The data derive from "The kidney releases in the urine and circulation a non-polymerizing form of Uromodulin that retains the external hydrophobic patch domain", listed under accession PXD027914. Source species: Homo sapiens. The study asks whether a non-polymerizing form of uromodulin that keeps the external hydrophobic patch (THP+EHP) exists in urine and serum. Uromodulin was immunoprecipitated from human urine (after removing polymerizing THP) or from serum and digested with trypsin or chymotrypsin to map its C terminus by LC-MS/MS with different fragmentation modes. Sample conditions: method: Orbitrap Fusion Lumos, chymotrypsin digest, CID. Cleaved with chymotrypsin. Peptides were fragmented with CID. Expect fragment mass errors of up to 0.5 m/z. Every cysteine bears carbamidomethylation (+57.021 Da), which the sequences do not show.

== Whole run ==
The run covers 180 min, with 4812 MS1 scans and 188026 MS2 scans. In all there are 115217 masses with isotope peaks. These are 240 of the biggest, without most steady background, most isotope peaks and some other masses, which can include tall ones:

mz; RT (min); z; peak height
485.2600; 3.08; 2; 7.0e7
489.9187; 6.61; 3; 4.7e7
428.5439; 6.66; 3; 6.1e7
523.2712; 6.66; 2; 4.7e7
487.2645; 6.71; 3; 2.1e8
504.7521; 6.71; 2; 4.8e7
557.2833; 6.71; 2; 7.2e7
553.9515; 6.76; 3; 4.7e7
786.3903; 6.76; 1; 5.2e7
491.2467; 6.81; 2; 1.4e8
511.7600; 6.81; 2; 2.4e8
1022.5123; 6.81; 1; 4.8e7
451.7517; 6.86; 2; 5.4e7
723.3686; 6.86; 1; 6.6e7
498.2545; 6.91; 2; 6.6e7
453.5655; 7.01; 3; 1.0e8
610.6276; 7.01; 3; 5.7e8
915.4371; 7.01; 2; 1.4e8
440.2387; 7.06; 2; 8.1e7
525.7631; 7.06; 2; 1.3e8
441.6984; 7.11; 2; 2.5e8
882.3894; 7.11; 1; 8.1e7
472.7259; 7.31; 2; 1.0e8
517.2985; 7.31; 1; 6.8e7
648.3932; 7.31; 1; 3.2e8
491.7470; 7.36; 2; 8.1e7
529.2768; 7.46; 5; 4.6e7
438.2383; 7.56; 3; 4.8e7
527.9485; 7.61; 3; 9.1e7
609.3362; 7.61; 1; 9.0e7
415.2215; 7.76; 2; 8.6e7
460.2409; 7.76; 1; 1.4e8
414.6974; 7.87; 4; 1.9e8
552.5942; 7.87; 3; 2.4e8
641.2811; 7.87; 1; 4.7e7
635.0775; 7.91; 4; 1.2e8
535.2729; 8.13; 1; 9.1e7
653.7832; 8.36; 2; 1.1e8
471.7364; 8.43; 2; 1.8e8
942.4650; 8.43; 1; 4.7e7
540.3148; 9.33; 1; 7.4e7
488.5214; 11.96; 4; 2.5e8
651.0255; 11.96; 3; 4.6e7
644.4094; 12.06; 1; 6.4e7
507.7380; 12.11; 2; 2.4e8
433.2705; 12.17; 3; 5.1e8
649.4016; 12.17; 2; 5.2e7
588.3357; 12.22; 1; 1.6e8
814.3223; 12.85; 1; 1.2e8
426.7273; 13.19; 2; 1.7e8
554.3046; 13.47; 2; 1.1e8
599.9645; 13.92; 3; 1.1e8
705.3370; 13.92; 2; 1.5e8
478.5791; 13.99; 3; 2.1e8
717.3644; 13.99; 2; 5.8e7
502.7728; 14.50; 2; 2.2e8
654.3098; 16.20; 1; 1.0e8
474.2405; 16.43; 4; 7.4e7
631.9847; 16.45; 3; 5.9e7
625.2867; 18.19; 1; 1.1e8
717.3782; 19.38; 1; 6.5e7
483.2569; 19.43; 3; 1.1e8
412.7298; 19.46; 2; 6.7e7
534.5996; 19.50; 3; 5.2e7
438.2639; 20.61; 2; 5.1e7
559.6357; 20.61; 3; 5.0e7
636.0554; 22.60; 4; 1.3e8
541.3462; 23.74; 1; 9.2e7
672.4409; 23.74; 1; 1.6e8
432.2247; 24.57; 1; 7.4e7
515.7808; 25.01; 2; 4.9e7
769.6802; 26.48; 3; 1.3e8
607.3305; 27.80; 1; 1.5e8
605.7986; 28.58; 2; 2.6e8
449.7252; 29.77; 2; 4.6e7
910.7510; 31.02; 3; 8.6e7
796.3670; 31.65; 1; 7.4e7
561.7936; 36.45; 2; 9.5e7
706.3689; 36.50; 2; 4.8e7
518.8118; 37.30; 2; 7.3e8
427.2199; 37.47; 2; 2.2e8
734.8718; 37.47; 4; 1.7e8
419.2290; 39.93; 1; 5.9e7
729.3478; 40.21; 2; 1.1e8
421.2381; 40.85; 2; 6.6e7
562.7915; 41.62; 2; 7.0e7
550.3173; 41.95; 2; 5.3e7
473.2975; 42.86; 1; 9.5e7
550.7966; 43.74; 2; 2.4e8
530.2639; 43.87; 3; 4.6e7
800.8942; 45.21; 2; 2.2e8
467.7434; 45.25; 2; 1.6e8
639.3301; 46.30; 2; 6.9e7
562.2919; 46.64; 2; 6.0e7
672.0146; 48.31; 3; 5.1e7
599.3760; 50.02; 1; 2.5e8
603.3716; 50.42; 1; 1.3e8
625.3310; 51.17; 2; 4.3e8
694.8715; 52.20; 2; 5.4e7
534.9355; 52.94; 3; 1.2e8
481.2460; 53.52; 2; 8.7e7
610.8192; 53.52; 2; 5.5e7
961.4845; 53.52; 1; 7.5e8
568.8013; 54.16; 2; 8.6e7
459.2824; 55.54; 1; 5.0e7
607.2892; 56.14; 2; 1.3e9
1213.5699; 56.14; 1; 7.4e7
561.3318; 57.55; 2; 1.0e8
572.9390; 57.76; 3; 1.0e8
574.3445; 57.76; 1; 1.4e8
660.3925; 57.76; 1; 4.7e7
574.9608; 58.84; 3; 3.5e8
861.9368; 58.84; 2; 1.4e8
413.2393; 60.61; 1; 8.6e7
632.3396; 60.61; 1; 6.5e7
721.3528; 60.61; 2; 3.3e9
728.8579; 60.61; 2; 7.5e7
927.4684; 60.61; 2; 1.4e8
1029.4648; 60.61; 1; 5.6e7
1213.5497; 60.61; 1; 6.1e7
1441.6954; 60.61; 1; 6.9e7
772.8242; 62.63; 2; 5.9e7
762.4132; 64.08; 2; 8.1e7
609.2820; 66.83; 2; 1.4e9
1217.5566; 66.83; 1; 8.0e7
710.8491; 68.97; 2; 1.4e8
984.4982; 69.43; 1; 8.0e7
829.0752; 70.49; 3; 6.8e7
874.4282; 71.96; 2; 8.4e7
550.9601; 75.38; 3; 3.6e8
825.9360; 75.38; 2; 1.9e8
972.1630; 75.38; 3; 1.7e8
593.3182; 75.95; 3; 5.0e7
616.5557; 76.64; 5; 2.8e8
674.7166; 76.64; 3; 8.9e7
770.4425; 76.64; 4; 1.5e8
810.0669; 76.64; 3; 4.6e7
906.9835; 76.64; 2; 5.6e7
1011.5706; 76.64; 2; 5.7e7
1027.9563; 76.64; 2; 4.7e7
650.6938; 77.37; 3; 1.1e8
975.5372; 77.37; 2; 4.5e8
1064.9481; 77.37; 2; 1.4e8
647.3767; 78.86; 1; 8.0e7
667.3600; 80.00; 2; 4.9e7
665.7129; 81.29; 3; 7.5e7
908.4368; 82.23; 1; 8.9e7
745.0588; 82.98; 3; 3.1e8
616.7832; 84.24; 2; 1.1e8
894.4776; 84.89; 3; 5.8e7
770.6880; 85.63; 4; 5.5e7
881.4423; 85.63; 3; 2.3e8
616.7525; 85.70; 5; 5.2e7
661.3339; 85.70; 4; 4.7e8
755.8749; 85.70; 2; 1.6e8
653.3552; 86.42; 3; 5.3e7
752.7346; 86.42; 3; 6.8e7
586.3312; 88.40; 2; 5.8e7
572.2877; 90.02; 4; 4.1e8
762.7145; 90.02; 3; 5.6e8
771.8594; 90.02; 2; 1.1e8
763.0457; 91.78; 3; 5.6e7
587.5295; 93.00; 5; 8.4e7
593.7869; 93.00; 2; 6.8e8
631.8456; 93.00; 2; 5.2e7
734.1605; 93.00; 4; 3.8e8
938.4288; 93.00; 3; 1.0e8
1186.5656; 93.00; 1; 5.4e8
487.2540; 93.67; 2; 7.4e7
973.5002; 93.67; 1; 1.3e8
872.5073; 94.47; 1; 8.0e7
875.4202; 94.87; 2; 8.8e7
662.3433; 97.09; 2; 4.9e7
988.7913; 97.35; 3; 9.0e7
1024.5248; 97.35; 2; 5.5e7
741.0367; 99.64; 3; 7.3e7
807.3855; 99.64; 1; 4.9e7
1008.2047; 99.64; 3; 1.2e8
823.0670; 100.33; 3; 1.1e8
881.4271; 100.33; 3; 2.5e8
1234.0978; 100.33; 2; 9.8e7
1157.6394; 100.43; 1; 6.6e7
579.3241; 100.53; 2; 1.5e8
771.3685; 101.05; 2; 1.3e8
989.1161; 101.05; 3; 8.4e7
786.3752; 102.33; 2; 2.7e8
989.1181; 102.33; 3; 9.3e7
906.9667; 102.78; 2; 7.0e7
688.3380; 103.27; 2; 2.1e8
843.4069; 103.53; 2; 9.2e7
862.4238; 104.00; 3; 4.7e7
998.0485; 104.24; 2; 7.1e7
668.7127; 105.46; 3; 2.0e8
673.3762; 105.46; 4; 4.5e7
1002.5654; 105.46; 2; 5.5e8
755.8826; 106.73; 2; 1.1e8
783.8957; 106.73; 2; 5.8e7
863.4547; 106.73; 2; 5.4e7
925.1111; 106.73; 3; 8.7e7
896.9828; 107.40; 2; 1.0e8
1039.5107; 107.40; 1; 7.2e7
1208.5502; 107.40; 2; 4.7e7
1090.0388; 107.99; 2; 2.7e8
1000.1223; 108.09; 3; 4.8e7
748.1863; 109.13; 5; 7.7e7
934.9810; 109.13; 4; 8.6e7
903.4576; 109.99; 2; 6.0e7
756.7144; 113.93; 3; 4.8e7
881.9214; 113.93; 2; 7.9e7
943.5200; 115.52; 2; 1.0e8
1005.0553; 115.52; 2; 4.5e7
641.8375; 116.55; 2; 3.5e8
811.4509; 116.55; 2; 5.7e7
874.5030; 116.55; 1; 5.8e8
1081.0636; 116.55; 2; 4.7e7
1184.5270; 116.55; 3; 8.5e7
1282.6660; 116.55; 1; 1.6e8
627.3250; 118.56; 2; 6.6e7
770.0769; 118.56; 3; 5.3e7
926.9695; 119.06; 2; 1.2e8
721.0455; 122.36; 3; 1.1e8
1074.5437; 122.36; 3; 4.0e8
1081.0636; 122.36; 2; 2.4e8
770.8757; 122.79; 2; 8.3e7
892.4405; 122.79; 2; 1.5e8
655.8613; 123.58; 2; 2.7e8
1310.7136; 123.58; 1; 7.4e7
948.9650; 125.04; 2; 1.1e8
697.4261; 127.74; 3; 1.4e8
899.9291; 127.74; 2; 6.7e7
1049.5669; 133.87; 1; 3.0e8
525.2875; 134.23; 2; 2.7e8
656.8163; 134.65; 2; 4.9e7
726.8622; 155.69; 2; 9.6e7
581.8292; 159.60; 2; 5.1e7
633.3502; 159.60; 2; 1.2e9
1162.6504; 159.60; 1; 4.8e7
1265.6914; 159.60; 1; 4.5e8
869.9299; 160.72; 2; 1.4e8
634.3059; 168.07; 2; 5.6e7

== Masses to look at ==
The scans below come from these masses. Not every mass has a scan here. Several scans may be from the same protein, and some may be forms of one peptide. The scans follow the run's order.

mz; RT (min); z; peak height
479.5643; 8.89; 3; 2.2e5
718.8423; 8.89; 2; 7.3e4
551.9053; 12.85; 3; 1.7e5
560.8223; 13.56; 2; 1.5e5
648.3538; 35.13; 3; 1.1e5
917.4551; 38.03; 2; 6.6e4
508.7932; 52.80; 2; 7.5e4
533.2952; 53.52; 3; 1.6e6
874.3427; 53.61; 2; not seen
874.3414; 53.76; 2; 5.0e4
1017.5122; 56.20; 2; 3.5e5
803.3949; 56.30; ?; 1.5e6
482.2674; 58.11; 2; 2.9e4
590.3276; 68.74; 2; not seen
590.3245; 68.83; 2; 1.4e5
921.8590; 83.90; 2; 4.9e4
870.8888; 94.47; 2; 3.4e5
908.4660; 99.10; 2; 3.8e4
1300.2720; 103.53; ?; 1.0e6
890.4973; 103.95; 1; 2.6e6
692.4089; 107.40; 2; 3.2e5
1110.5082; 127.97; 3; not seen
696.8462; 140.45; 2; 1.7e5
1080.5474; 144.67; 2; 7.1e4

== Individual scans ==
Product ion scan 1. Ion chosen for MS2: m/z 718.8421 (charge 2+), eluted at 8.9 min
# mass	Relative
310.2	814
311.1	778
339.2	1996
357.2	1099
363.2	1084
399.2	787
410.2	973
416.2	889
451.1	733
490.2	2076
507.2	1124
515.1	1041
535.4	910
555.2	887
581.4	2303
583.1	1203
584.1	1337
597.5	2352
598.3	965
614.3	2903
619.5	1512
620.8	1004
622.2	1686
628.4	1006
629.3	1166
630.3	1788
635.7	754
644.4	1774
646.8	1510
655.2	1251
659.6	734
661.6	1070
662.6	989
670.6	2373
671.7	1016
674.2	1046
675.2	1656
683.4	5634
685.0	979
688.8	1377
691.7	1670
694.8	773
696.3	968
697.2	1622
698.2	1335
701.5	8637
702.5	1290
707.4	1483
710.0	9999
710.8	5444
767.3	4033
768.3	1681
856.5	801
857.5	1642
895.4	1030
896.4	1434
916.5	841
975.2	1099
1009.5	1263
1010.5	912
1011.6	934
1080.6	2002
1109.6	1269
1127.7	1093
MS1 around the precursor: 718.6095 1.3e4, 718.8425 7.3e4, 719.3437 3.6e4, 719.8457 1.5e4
Matched peaks: [(310.2, "y2 +QY"), (581.4, "y4 +RD"), (696.3, "y5 +D"), (767.3, "y6 +A"), (895.4, "y7 +K"), (1009.5, "y8 +N"), (1080.6, "y9 +A"), (597.5, "y10 2+ +L"), (357.2, "b3 +ENL"), (670.6, "b6 +ANK"), (856.5, "b8 +AD"), (1127.7, "b10 +RD"), (339.2, "b3-H2O"), (410.2, "b4-H2O"), (1109.6, "b10-H2O"), (710.0, "precursor-H2O 2+"), (671.7, "b6 iso1"), (768.3, "y6 iso1"), (1010.5, "y8 iso1")]
Proposed peptide: ENLANKADRDQY
P(correct): 99%
Source protein: Serotransferrin (TF, P02787)

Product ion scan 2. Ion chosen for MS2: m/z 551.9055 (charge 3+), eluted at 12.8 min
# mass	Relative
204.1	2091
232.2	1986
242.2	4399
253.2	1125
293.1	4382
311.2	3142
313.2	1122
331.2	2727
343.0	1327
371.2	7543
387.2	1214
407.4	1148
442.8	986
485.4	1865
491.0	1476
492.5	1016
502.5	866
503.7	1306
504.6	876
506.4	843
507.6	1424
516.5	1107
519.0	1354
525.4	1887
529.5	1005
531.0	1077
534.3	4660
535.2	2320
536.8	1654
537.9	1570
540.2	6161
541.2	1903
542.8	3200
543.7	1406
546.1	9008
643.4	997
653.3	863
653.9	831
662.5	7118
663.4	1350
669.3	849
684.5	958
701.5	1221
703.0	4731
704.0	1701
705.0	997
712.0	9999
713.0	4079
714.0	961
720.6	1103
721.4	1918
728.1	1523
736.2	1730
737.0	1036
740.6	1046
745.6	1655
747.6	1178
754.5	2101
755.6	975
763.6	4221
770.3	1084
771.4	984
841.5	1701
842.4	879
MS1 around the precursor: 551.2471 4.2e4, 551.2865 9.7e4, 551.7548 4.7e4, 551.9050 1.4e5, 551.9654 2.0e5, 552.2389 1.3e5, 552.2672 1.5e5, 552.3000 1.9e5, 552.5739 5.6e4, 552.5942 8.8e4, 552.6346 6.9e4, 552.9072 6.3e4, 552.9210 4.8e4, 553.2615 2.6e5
Matched peaks: [(253.2, "y2 +SF"), (669.3, "y5 +KCQ"), (770.3, "y6 +T"), (841.5, "y7 +A"), (662.5, "y11 2+"), (712.0, "y12 2+ +V"), (747.6, "y13 2+ +A"), (232.2, "b2 +CA"), (331.2, "b3 +V"), (343.0, "b6 2+ +SEH"), (407.4, "b7 2+ +E"), (442.8, "b8 2+ +A"), (701.5, "b12 2+"), (313.2, "b3-H2O"), (204.1, "a2"), (546.1, "precursor-H2O 3+"), (842.4, "y7 iso1")]
Proposed peptide: CAVSEHEATKCQSF
P(correct): 99%
Source protein: Serotransferrin (TF, P02787)

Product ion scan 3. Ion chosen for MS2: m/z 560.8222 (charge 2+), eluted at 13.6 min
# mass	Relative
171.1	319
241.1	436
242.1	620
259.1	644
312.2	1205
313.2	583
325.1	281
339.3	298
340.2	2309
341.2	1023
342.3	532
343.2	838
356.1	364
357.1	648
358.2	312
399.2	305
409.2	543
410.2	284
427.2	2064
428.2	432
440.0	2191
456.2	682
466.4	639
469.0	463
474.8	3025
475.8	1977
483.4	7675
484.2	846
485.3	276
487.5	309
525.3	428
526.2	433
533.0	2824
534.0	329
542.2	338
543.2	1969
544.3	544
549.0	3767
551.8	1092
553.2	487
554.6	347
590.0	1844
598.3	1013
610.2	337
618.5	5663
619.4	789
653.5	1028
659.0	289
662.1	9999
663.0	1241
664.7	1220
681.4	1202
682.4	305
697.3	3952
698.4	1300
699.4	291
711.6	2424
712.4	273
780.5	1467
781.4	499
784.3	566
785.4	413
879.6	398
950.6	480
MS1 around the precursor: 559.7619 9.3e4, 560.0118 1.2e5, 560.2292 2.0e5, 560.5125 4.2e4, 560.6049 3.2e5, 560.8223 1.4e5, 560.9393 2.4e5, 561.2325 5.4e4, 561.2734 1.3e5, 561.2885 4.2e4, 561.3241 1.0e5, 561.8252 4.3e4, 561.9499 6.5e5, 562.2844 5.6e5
Matched peaks: [(553.2, "y5"), (681.4, "y6 +K"), (780.5, "y7 +V"), (879.6, "y8 +V"), (950.6, "y9 +A"), (171.1, "b2 +AV"), (242.1, "b3 +A"), (551.8, "precursor-H2O 2+"), (682.4, "y6 iso1"), (781.4, "y7 iso1")]
Proposed peptide: AVAVVKKDSGF
P(correct): 99%
Source protein: Serotransferrin (TF, P02787)

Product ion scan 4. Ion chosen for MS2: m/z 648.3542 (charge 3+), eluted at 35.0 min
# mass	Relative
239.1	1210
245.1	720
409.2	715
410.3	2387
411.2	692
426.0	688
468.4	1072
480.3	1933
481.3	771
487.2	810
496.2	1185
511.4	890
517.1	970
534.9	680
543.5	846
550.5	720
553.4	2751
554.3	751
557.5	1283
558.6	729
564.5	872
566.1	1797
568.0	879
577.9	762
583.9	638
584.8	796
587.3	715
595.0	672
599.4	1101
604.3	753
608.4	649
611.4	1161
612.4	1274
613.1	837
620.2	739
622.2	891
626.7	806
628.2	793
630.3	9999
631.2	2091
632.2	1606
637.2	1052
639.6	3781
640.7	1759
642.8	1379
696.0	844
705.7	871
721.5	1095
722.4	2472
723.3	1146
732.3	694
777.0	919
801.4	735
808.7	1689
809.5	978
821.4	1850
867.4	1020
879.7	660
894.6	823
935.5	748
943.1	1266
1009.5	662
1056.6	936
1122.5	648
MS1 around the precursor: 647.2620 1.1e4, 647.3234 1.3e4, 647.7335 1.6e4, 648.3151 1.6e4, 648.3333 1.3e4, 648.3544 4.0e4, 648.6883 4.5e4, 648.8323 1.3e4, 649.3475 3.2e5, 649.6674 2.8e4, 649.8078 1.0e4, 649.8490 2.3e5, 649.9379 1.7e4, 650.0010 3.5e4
Matched peaks: [(409.2, "y3 +RSF"), (480.3, "y4 +A"), (608.4, "y5 +K"), (722.4, "y6 +N"), (821.4, "y7 +V"), (935.5, "y8 +N"), (468.4, "y8 2+"), (696.0, "y13 2+"), (553.4, "b5"), (721.5, "b7 +PA"), (879.7, "b9 +SA"), (611.4, "b12 2+ +ENV"), (481.3, "y4 iso1"), (554.3, "b5 iso1"), (723.3, "y6 iso1")]
Proposed peptide: RPSLVPASAENVNKARSF
P(correct): 99%
Source protein: Inter-alpha-trypsin inhibitor heavy chain H4 (ITIH4, Q14624)

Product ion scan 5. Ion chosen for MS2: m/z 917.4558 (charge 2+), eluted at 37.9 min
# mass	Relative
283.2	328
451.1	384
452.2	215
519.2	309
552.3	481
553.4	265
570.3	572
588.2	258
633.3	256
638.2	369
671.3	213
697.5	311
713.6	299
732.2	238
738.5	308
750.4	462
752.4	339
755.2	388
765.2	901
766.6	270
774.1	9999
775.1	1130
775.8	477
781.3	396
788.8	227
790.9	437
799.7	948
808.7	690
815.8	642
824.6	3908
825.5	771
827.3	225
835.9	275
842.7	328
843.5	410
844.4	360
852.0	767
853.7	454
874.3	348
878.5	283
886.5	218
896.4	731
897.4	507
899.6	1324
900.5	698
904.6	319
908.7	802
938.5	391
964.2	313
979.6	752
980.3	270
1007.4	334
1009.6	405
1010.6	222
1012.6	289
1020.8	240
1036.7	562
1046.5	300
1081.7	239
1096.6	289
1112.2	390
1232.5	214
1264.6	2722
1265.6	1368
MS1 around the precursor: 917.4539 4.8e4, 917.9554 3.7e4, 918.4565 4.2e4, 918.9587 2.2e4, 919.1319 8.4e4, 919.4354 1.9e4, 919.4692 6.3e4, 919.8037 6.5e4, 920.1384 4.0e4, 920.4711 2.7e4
Matched peaks: [(896.4, "y8"), (1009.6, "y9 +I"), (1096.6, "y10 +S"), (1264.6, "y12 +PA"), (774.1, "y15 2+ +PGQ"), (824.6, "y16 2+ +T"), (570.3, "b6"), (738.5, "b8 +PA"), (938.5, "b10 +SI"), (878.5, "y8-H2O"), (765.2, "y15-H2O 2+"), (552.3, "b6-H2O"), (908.7, "precursor-H2O 2+"), (897.4, "y8 iso1"), (1010.6, "y9 iso1"), (1265.6, "y12 iso1")]
Proposed peptide: SVTPGQPASISCKSSQSL
P(correct): 99%
Source protein: Immunoglobulin kappa variable 2-29 (IGKV2-29, A2NJV5) (or a close relative)

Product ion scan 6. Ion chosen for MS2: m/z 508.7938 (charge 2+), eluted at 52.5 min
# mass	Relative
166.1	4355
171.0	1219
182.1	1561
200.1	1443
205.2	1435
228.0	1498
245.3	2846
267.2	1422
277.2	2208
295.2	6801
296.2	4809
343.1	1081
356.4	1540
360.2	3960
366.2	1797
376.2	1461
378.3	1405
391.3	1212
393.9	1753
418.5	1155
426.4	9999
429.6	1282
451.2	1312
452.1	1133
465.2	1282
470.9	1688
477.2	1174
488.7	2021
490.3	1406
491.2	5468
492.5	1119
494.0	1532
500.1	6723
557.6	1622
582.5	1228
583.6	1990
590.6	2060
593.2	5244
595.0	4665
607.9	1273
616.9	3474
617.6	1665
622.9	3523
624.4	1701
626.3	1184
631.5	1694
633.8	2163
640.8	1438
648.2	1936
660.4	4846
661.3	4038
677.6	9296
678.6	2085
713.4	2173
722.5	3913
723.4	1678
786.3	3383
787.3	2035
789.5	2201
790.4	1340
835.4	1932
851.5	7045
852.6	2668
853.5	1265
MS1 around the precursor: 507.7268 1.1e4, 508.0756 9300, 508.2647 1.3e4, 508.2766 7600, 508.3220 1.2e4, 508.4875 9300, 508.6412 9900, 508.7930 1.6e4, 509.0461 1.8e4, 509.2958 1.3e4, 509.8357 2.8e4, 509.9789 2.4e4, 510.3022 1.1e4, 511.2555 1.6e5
Matched peaks: [(166.1, "y1 +F"), (295.2, "y2 +E"), (366.2, "y3 +A"), (465.2, "y4 +V"), (789.5, "y7 +KPV"), (228.0, "b2 +NL"), (356.4, "b3 +K"), (722.5, "b7"), (851.5, "b8 +E"), (426.4, "b8 2+"), (277.2, "y2-H2O"), (200.1, "a2"), (500.1, "precursor-H2O 2+"), (723.4, "b7 iso1"), (790.4, "y7 iso1"), (852.6, "b8 iso1")]
Proposed peptide: NLKPVVAEF
P(correct): 99%
Source protein: Serotransferrin (TF, P02787)

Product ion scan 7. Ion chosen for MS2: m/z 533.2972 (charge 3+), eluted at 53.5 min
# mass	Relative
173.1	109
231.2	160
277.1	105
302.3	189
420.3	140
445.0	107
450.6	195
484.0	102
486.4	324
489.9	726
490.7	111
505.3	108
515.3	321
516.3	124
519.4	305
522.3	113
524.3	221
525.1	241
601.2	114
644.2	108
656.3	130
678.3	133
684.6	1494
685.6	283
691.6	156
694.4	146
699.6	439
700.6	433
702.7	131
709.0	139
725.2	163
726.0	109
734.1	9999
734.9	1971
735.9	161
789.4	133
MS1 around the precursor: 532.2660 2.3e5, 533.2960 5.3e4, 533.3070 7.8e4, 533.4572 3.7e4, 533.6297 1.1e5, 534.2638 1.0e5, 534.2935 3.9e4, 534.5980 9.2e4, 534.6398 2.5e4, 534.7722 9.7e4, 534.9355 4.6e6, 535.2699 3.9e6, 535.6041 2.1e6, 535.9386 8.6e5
Matched peaks: [(699.6, "b7"), (684.6, "y13 2+ or b13 2+"), (734.1, "y14 2+ or b14 2+")]
Proposed peptide: MVVAGKLQDRGPDVL
P(correct): 90%
Source protein: Inter-alpha-trypsin inhibitor heavy chain H4 (ITIH4, Q14624)

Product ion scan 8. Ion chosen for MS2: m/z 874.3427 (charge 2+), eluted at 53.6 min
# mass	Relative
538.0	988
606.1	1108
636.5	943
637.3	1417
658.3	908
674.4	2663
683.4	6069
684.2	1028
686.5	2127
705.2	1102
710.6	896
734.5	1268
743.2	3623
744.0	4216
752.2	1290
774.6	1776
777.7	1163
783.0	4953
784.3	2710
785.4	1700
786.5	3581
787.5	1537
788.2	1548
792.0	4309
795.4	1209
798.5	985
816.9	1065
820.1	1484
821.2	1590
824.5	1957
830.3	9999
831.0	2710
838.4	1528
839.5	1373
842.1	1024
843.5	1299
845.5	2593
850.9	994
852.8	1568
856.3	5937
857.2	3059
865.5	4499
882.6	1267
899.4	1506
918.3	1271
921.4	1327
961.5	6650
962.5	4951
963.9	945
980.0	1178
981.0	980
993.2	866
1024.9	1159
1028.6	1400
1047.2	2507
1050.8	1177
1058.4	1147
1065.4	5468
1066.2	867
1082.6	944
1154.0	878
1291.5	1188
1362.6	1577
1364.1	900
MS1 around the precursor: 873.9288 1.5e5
Matched peaks: [(683.4, "y6"), (784.3, "y7 +T"), (899.4, "y8 +D"), (1028.6, "y9 +E"), (816.9, "y14 2+"), (1065.4, "b9"), (1291.5, "b11 +PE"), (1362.6, "b12 +A"), (792.0, "b14 2+ +GY"), (865.5, "precursor-H2O 2+"), (684.2, "y6 iso1"), (785.4, "y7 iso1"), (1066.2, "b9 iso1")]
Proposed peptide: N(+0.98)KSDNCEDTPEAGYF
P(correct): 65%
Next best: NKSDN(+0.98)CEDTPEAGYF - 30%
Source protein: Serotransferrin (TF, P02787)

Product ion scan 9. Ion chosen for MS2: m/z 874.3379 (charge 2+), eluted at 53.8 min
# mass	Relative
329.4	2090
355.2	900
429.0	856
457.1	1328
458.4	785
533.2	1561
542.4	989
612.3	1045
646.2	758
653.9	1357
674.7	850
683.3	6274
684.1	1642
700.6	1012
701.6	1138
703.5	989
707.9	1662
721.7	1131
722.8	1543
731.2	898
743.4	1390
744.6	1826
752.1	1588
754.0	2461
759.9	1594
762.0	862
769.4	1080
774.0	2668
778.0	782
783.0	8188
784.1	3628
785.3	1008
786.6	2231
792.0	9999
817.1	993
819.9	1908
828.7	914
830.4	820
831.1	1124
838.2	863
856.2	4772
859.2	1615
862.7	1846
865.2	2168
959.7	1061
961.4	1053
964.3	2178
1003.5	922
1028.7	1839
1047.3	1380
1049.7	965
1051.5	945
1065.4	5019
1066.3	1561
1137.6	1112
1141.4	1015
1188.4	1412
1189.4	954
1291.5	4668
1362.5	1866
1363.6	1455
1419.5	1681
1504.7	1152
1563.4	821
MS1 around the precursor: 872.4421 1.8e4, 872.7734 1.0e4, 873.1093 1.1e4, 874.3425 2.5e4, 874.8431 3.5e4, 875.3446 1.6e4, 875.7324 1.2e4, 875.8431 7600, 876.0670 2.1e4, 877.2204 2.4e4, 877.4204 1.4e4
Matched peaks: [(457.1, "y4"), (683.3, "y6 +PE"), (1188.4, "y10"), (1504.7, "y13 +SDN"), (964.3, "b8"), (1065.4, "b9 +T"), (533.2, "b9 2+"), (1291.5, "b11 +PE"), (646.2, "b11 2+"), (1362.5, "b12 +A"), (1419.5, "b13 +G"), (792.0, "b14 2+ +Y"), (1047.3, "b9-H2O"), (783.0, "b14-H2O 2+"), (1066.3, "b9 iso1"), (1189.4, "y10 iso1"), (1363.6, "b12 iso1")]
Proposed peptide: N(+0.98)KSDNCEDTPEAGYF
P(correct): 65%
Next best: NKSDN(+0.98)CEDTPEAGYF - 20%
Source protein: Serotransferrin (TF, P02787)

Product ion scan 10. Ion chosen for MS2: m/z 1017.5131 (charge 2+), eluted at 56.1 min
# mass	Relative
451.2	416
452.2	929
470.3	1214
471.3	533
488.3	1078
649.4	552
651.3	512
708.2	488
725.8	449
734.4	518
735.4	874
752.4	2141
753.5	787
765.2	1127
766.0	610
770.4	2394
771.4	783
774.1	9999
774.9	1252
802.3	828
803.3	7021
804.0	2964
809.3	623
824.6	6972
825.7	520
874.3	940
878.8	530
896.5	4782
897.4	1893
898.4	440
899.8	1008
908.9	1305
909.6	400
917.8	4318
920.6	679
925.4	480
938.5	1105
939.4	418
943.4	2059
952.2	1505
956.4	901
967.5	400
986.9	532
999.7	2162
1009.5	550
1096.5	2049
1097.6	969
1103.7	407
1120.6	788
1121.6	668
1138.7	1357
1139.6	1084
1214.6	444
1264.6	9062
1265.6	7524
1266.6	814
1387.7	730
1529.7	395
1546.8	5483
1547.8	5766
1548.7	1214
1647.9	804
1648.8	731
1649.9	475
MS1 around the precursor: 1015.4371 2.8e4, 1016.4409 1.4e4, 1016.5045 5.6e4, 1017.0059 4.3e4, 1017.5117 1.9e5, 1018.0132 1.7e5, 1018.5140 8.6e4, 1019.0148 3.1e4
Compared with scan 5, this peptide measures about 200.11 Da heavier. Shared peaks include that scan's y8, y9, y10, y12, y15 2+ and y16 2+. Moved by the same mass: scan 5's b6 to 770.4 (b8 here), b8 to 938.5 (b10 here), b10 to 1138.7 (b12 here).
Matched peaks: [(649.4, "y6"), (809.3, "y7 +C"), (896.5, "y8 +S"), (1009.5, "y9 +I"), (1096.5, "y10 +S"), (1264.6, "y12 +PA"), (1546.8, "y15 +PGQ"), (774.1, "y15 2+"), (1647.9, "y16 +T"), (824.6, "y16 2+"), (917.8, "y18 2+ +SV"), (488.3, "b5"), (770.4, "b8 +PGQ"), (938.5, "b10 +PA"), (1138.7, "b12 +SI"), (952.2, "b19 2+"), (1529.7, "y15-NH3"), (470.3, "b5-H2O"), (752.4, "b8-H2O"), (920.6, "b10-H2O"), (1120.6, "b12-H2O"), (771.4, "b8 iso1"), (897.4, "y8 iso1"), (939.4, "b10 iso1"), (1097.6, "y10 iso1"), (1139.6, "b12 iso1"), (1265.6, "y12 iso1"), (1547.8, "y15 iso1"), (1648.8, "y16 iso1")]
Proposed peptide: SLSVTPGQPASISCKSSQSL
P(correct): 99%
Source protein: Immunoglobulin kappa variable 2-29 (IGKV2-29, A2NJV5) (or a close relative)

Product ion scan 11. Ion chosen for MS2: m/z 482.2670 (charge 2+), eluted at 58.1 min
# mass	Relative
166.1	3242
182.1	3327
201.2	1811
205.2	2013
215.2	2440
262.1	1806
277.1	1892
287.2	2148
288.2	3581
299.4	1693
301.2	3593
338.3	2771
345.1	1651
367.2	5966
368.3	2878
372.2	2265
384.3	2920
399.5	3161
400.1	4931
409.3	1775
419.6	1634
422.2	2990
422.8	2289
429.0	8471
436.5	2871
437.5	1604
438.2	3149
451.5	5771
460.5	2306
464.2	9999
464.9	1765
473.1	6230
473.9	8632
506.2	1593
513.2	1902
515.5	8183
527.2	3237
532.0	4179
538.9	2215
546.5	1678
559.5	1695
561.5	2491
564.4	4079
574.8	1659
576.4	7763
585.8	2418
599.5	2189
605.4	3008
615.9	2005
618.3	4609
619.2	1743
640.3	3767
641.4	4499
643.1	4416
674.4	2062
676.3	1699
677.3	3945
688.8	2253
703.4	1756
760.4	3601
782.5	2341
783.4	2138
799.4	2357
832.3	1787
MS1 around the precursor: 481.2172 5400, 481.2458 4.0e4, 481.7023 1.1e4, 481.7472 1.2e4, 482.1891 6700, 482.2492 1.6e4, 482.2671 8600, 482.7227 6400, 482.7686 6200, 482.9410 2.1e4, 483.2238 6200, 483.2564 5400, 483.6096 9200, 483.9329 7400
Matched peaks: [(182.1, "y1 +Y"), (338.3, "y2 +R"), (451.5, "y3 +I"), (564.4, "y4 +I"), (677.3, "y5 +L"), (287.2, "b3 +DGN"), (400.1, "b4 +L"), (513.2, "b5 +I"), (782.5, "b7 +IR"), (473.1, "precursor-H2O 2+")]
Proposed peptide: DGNLIIRY
P(correct): 99%
Source protein: Inter-alpha-trypsin inhibitor heavy chain H4 (ITIH4, Q14624)

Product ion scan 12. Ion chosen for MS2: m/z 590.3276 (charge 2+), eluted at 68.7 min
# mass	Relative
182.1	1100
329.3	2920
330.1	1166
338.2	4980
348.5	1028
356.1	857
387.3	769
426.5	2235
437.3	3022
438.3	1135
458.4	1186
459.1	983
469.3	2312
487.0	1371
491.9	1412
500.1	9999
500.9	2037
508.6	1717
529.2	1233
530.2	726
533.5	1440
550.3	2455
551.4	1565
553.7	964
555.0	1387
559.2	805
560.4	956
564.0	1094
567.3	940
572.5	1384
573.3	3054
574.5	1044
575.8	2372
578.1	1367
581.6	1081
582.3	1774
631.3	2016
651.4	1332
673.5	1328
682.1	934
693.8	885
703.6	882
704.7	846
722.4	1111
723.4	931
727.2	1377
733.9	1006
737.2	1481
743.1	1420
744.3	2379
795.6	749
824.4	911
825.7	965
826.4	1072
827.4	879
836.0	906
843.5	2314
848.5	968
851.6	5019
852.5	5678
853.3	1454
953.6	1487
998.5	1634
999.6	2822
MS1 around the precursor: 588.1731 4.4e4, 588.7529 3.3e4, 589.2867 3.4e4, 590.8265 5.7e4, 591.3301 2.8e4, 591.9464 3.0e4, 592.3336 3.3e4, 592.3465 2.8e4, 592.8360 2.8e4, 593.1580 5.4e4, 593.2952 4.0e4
Against scan 6, the neutral mass is about 163.07 Da heavier. Shared peaks include that scan's b3, b7 and b8. Shifted by that mass: scan 6's y1 to 329.3 (y2 here), y2 to 458.4 (y3 here), y3 to 529.2 (y4 here).
Matched peaks: [(182.1, "y1 +Y"), (329.3, "y2 +F"), (458.4, "y3 +E"), (529.2, "y4 +A"), (824.4, "y7 +PVV"), (533.5, "y9 2+ +LK"), (356.1, "b3 +NLK"), (651.4, "b6 +PVV"), (722.4, "b7 +A"), (851.6, "b8 +E"), (998.5, "b9 +F"), (500.1, "b9 2+"), (338.2, "b3-H2O"), (581.6, "precursor-H2O 2+")]
Proposed peptide: NLKPVVAEFY
P(correct): 99%
Source protein: Serotransferrin (TF, P02787)

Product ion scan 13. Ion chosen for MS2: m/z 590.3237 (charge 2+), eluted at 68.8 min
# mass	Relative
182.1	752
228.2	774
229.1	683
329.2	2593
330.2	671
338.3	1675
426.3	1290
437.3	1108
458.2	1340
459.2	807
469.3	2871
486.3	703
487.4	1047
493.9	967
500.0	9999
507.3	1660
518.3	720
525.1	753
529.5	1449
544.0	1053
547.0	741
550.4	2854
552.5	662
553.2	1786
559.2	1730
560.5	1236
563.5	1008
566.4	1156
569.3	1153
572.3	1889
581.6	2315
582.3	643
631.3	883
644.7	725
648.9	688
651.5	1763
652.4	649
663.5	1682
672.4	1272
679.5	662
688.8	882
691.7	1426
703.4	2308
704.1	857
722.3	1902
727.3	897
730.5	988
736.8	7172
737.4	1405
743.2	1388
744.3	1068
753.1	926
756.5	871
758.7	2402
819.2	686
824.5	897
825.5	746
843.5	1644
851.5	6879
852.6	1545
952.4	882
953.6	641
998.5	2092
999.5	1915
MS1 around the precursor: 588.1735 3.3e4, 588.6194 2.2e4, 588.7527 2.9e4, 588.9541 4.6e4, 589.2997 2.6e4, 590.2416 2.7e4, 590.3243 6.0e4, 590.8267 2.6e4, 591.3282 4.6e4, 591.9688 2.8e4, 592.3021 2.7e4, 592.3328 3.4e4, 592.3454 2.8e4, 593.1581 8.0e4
The same precursor as scan 12 and at about the same time. The peaks in common include that scan's b7, b8, b9, b9 2+, y1, y2, y3 and y7.
Matched peaks: [(182.1, "y1 +Y"), (329.2, "y2 +F"), (458.2, "y3 +E"), (727.3, "y6 +VVA"), (824.5, "y7 +P"), (952.4, "y8 +K"), (228.2, "b2 +NL"), (552.5, "b5 +KPV"), (651.5, "b6 +V"), (722.3, "b7 +A"), (851.5, "b8 +E"), (998.5, "b9 +F"), (500.0, "b9 2+"), (338.3, "b3-H2O"), (581.6, "precursor-H2O 2+"), (652.4, "b6 iso1"), (852.6, "b8 iso1"), (953.6, "y8 iso1")]
Proposed peptide: NLKPVVAEFY
P(correct): 99%
Source protein: Serotransferrin (TF, P02787)

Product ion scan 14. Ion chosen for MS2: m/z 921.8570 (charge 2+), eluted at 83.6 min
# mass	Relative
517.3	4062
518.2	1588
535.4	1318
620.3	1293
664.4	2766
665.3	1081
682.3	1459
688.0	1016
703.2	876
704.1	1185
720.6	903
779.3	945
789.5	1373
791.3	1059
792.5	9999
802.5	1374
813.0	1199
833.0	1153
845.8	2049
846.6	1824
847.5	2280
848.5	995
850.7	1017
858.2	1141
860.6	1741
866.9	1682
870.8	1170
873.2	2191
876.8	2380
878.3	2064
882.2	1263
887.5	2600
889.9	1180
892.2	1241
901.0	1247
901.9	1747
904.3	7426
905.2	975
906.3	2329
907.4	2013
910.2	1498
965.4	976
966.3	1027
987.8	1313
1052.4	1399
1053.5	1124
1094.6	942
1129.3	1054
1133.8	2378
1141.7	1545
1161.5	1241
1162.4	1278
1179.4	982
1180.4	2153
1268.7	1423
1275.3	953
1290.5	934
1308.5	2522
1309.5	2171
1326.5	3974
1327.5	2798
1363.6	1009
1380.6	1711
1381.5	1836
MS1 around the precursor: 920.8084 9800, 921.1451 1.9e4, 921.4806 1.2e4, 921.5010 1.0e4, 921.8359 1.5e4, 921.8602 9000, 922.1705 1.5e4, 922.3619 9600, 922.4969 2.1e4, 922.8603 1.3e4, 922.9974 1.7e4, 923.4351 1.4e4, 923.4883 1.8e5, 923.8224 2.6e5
Matched peaks: [(517.3, "y4"), (664.4, "y5 +F"), (779.3, "y6 +D"), (1052.4, "y9 +DGT"), (1380.6, "y12 +PCA"), (791.3, "b8"), (906.3, "b9 +D"), (1179.4, "b12 +GTD"), (1326.5, "b13 +F"), (1363.6, "y12-NH3"), (1161.5, "b12-H2O"), (1308.5, "b13-H2O"), (518.2, "y4 iso1"), (665.3, "y5 iso1"), (1053.5, "y9 iso1"), (1309.5, "b13-H2O iso1"), (1327.5, "b13 iso1"), (1381.5, "y12 iso1")]
Proposed peptide: SGSCAPCADGTDFPQLC
P(correct): 90%
Source protein: Serotransferrin (TF, P02787)

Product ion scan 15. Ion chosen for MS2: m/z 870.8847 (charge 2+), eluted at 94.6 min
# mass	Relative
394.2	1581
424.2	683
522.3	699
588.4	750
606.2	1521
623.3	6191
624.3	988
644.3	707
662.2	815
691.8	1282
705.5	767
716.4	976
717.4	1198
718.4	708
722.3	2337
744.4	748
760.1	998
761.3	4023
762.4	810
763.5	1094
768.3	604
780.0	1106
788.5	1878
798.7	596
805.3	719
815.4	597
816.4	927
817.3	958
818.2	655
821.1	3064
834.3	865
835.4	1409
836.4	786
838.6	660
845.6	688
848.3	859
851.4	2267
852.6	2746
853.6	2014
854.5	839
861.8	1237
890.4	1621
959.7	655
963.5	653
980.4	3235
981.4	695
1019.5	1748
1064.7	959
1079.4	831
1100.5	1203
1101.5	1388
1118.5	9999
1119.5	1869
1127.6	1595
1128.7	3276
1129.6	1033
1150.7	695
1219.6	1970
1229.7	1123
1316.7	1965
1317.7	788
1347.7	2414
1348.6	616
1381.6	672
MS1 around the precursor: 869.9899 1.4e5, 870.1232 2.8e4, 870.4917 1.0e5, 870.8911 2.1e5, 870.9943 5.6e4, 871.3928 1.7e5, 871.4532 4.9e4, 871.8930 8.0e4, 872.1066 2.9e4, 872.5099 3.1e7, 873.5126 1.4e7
Matched peaks: [(394.2, "y3 +NNF"), (522.3, "y4 +Q"), (623.3, "y5 +T"), (722.3, "y6 +V"), (851.4, "y7 +E"), (980.4, "y8 +E"), (1079.4, "y9 +V"), (1150.7, "y10 +A"), (662.2, "b6"), (761.3, "b7 +V"), (890.4, "b8 +E"), (1019.5, "b9 +E"), (1118.5, "b10 +V"), (1219.6, "b11 +T"), (1347.7, "b12 +Q"), (606.2, "y5-NH3"), (834.3, "y7-NH3"), (963.5, "y8-NH3"), (644.3, "b6-H2O"), (744.4, "b7-NH3"), (1100.5, "b10-H2O"), (1101.5, "b10-NH3"), (861.8, "precursor-H2O 2+"), (624.3, "y5 iso1"), (762.4, "b7 iso1"), (981.4, "y8 iso1"), (1119.5, "b10 iso1"), (1348.6, "b12 iso1")]
Proposed peptide: EYPSNAVEEVTQNNF
P(correct): 90%
Source protein: Inter-alpha-trypsin inhibitor heavy chain H4 (ITIH4, Q14624)

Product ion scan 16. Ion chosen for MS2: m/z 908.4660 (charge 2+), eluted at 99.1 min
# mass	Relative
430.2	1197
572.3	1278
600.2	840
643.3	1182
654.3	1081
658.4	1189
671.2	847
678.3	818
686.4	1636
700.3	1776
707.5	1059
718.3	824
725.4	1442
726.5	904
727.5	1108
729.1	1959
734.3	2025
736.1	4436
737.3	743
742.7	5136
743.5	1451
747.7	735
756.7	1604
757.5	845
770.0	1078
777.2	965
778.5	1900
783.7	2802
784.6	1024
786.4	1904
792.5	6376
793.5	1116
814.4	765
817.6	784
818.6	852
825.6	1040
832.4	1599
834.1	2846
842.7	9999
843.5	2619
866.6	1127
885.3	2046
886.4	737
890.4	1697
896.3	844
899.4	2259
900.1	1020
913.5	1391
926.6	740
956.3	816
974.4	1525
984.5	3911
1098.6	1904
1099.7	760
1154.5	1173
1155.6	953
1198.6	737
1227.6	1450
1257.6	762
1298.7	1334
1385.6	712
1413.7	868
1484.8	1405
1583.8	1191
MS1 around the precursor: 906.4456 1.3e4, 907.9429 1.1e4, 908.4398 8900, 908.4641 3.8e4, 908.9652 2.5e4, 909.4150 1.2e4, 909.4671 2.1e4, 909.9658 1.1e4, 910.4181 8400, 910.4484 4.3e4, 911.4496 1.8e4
Matched peaks: [(718.3, "y7"), (832.4, "y8 +N"), (974.4, "y10 +AA"), (658.4, "b5"), (913.5, "b8 +AIA"), (984.5, "b9 +A"), (1098.6, "b10 +N"), (1227.6, "b11 +E"), (1298.7, "b12 +A"), (1413.7, "b13 +D"), (707.5, "b13 2+"), (1484.8, "b14 +A"), (742.7, "b14 2+"), (1583.8, "b15 +V"), (792.5, "b15 2+"), (572.3, "y6-NH3"), (700.3, "y7-H2O"), (1385.6, "a13"), (899.4, "precursor-H2O 2+"), (1099.7, "b10 iso1")]
Proposed peptide: LDCIRAIAANEADAVTL
P(correct): 99%
Source protein: Serotransferrin (TF, P02787)

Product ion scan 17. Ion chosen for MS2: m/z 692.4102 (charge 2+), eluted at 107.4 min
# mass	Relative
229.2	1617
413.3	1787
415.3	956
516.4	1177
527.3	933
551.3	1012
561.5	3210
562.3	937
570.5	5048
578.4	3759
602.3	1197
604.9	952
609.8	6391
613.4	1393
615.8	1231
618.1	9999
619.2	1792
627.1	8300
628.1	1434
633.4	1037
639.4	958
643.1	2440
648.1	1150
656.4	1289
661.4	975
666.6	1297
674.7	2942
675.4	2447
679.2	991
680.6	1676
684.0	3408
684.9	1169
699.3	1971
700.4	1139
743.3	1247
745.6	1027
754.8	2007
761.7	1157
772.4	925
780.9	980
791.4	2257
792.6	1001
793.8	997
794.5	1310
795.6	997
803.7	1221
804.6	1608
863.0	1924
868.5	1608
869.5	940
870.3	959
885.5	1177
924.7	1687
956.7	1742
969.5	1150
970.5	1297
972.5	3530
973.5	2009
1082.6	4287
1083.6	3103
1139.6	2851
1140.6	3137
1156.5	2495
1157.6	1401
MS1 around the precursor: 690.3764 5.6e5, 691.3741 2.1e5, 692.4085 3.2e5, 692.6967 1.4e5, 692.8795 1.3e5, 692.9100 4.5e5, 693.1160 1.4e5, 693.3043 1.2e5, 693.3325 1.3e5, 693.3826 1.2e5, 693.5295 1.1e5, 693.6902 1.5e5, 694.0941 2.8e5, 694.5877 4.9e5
Matched peaks: [(415.3, "y4"), (516.4, "y5 +T"), (743.3, "y7 +KV"), (868.5, "b8"), (969.5, "b9 +T"), (1082.6, "b10 +I"), (1139.6, "b11 +G"), (570.5, "b11 2+ or y11-H2O 2+"), (627.1, "b12 2+ or y12-H2O 2+"), (869.5, "b8 iso1"), (1083.6, "b10 iso1")]
Proposed peptide: LLSDPDKVTIGLL
P(correct): 99%
Source protein: Inter-alpha-trypsin inhibitor heavy chain H4 (ITIH4, Q14624)

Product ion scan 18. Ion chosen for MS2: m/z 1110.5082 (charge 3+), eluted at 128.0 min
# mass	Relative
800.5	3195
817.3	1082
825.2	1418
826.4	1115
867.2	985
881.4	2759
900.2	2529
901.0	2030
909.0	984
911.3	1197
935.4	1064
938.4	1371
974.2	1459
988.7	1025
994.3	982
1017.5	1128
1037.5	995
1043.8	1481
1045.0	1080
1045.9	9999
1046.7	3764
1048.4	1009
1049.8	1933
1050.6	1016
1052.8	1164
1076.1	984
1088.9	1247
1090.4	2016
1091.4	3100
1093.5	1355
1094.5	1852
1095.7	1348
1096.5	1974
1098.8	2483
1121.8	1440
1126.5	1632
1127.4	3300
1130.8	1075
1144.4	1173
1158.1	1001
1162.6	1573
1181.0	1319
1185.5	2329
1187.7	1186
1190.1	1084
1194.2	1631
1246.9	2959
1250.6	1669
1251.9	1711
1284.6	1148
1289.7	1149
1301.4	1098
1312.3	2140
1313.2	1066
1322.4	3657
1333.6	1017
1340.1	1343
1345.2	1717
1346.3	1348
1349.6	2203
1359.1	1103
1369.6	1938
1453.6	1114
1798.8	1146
Matched peaks: [(935.4, "y17 2+"), (1090.4, "b20 2+"), (1190.1, "b22 2+ +AK"), (1246.9, "b23 2+ +I"), (1312.3, "b24 2+ +M")]
Proposed peptide: SVNSVGKIECVSAETTEDCIAKIMNGEADAM
P(correct): 60%
Source protein: Serotransferrin (TF, P02787), if the peptide is right

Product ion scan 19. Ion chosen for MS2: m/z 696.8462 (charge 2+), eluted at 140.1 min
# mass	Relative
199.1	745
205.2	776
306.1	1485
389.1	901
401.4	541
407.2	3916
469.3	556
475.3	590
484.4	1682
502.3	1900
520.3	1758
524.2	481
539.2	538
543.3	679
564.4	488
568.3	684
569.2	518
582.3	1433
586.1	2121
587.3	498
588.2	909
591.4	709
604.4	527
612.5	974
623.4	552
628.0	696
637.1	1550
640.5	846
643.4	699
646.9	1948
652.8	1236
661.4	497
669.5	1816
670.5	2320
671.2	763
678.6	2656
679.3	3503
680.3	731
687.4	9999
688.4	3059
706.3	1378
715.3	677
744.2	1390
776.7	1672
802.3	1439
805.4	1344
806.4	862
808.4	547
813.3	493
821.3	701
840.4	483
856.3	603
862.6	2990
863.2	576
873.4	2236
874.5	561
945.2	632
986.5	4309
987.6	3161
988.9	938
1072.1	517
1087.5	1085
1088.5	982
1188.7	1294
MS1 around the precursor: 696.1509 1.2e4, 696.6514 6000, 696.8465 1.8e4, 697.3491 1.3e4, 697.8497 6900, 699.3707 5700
Matched peaks: [(306.1, "y2 +TW"), (407.2, "y3 +T"), (520.3, "y4 +L"), (591.4, "y5 +A"), (706.3, "y6 +D"), (805.4, "y7 +V"), (475.3, "b4"), (588.2, "b5 +L"), (687.4, "b6 +V"), (802.3, "b7 +D"), (873.4, "b8 +A"), (986.5, "b9 +L"), (1087.5, "b10 +T"), (1188.7, "b11 +T"), (389.1, "y3-H2O"), (502.3, "y4-H2O"), (806.4, "y7 iso1"), (874.5, "b8 iso1"), (987.6, "b9 iso1")]
Proposed peptide: MTNQLVDALTTW
P(correct): 99%
Source protein: Inter-alpha-trypsin inhibitor heavy chain H4 (ITIH4, Q14624)

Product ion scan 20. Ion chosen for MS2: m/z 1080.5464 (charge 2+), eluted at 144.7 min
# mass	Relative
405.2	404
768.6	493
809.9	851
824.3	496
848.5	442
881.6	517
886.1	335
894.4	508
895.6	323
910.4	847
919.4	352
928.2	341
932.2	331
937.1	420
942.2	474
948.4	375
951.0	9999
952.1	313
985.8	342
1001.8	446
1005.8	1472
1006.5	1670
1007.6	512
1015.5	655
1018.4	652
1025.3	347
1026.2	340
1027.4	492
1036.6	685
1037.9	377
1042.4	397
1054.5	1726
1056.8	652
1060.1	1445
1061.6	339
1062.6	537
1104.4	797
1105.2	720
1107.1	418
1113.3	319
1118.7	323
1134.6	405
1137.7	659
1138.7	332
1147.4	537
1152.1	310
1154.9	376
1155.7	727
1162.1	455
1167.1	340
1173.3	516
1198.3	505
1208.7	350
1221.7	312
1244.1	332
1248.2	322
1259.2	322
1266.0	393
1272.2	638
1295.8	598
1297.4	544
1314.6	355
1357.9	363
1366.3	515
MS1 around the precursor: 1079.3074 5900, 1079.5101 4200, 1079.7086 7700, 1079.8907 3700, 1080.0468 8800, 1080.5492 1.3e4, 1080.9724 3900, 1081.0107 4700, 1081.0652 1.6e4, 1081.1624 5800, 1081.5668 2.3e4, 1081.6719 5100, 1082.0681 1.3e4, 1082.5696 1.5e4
Matched peaks: none made
Proposed peptide: no peptide assigned

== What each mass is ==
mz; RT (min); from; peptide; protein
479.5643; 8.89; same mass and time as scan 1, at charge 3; ENLANKADRDQY; TF
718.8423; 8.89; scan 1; ENLANKADRDQY; TF
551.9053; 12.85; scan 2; CAVSEHEATKCQSF; TF
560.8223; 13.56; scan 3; AVAVVKKDSGF; TF
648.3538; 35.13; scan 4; RPSLVPASAENVNKARSF; ITIH4
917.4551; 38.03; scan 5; SVTPGQPASISCKSSQSL; IGKV2-29 (or a close relative)
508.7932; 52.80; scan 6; NLKPVVAEF; TF
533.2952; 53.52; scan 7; MVVAGKLQDRGPDVL; ITIH4
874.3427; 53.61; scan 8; N(+0.98)KSDNCEDTPEAGYF (site uncertain); TF
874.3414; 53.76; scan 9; N(+0.98)KSDNCEDTPEAGYF (site uncertain); TF
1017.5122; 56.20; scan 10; SLSVTPGQPASISCKSSQSL; IGKV2-29 (or a close relative)
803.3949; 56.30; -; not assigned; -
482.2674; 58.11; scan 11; DGNLIIRY; ITIH4
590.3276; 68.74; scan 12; NLKPVVAEFY; TF
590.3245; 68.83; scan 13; NLKPVVAEFY; TF
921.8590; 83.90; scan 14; SGSCAPCADGTDFPQLC; TF
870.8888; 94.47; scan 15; EYPSNAVEEVTQNNF; ITIH4
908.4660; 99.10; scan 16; LDCIRAIAANEADAVTL; TF
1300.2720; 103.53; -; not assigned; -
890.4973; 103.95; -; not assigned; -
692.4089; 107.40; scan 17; LLSDPDKVTIGLL; ITIH4
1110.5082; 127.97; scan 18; SVNSVGKIECVSAETTEDCIAKIMNGEADAM (uncertain); TF, if the peptide is right
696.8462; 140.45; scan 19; MTNQLVDALTTW; ITIH4
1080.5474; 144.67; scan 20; not assigned; -

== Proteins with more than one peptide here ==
- Scans 1, 2, 3, 6, 8, 9, 12, 13, 14 and 16: 8 peptides of Serotransferrin (TF, P02787). These scans cover residues 28-41, 65-81, 95-104, 116-126, 174-190, 231-242 and 432-446 of its 698 residues. Scan 18 may belong here too.
- Scans 4, 7, 11, 15, 17 and 19: 6 peptides of Inter-alpha-trypsin inhibitor heavy chain H4 (ITIH4, Q14624). These scans cover residues 194-205, 234-241, 323-340, 468-482, 491-505 and 836-848 of its 930 residues.
- Scans 5 and 10: 2 peptides of Immunoglobulin kappa variable 2-29 (IGKV2-29, A2NJV5). These scans cover residues 30-49 of its 120 residues. Each could also come from a close relative.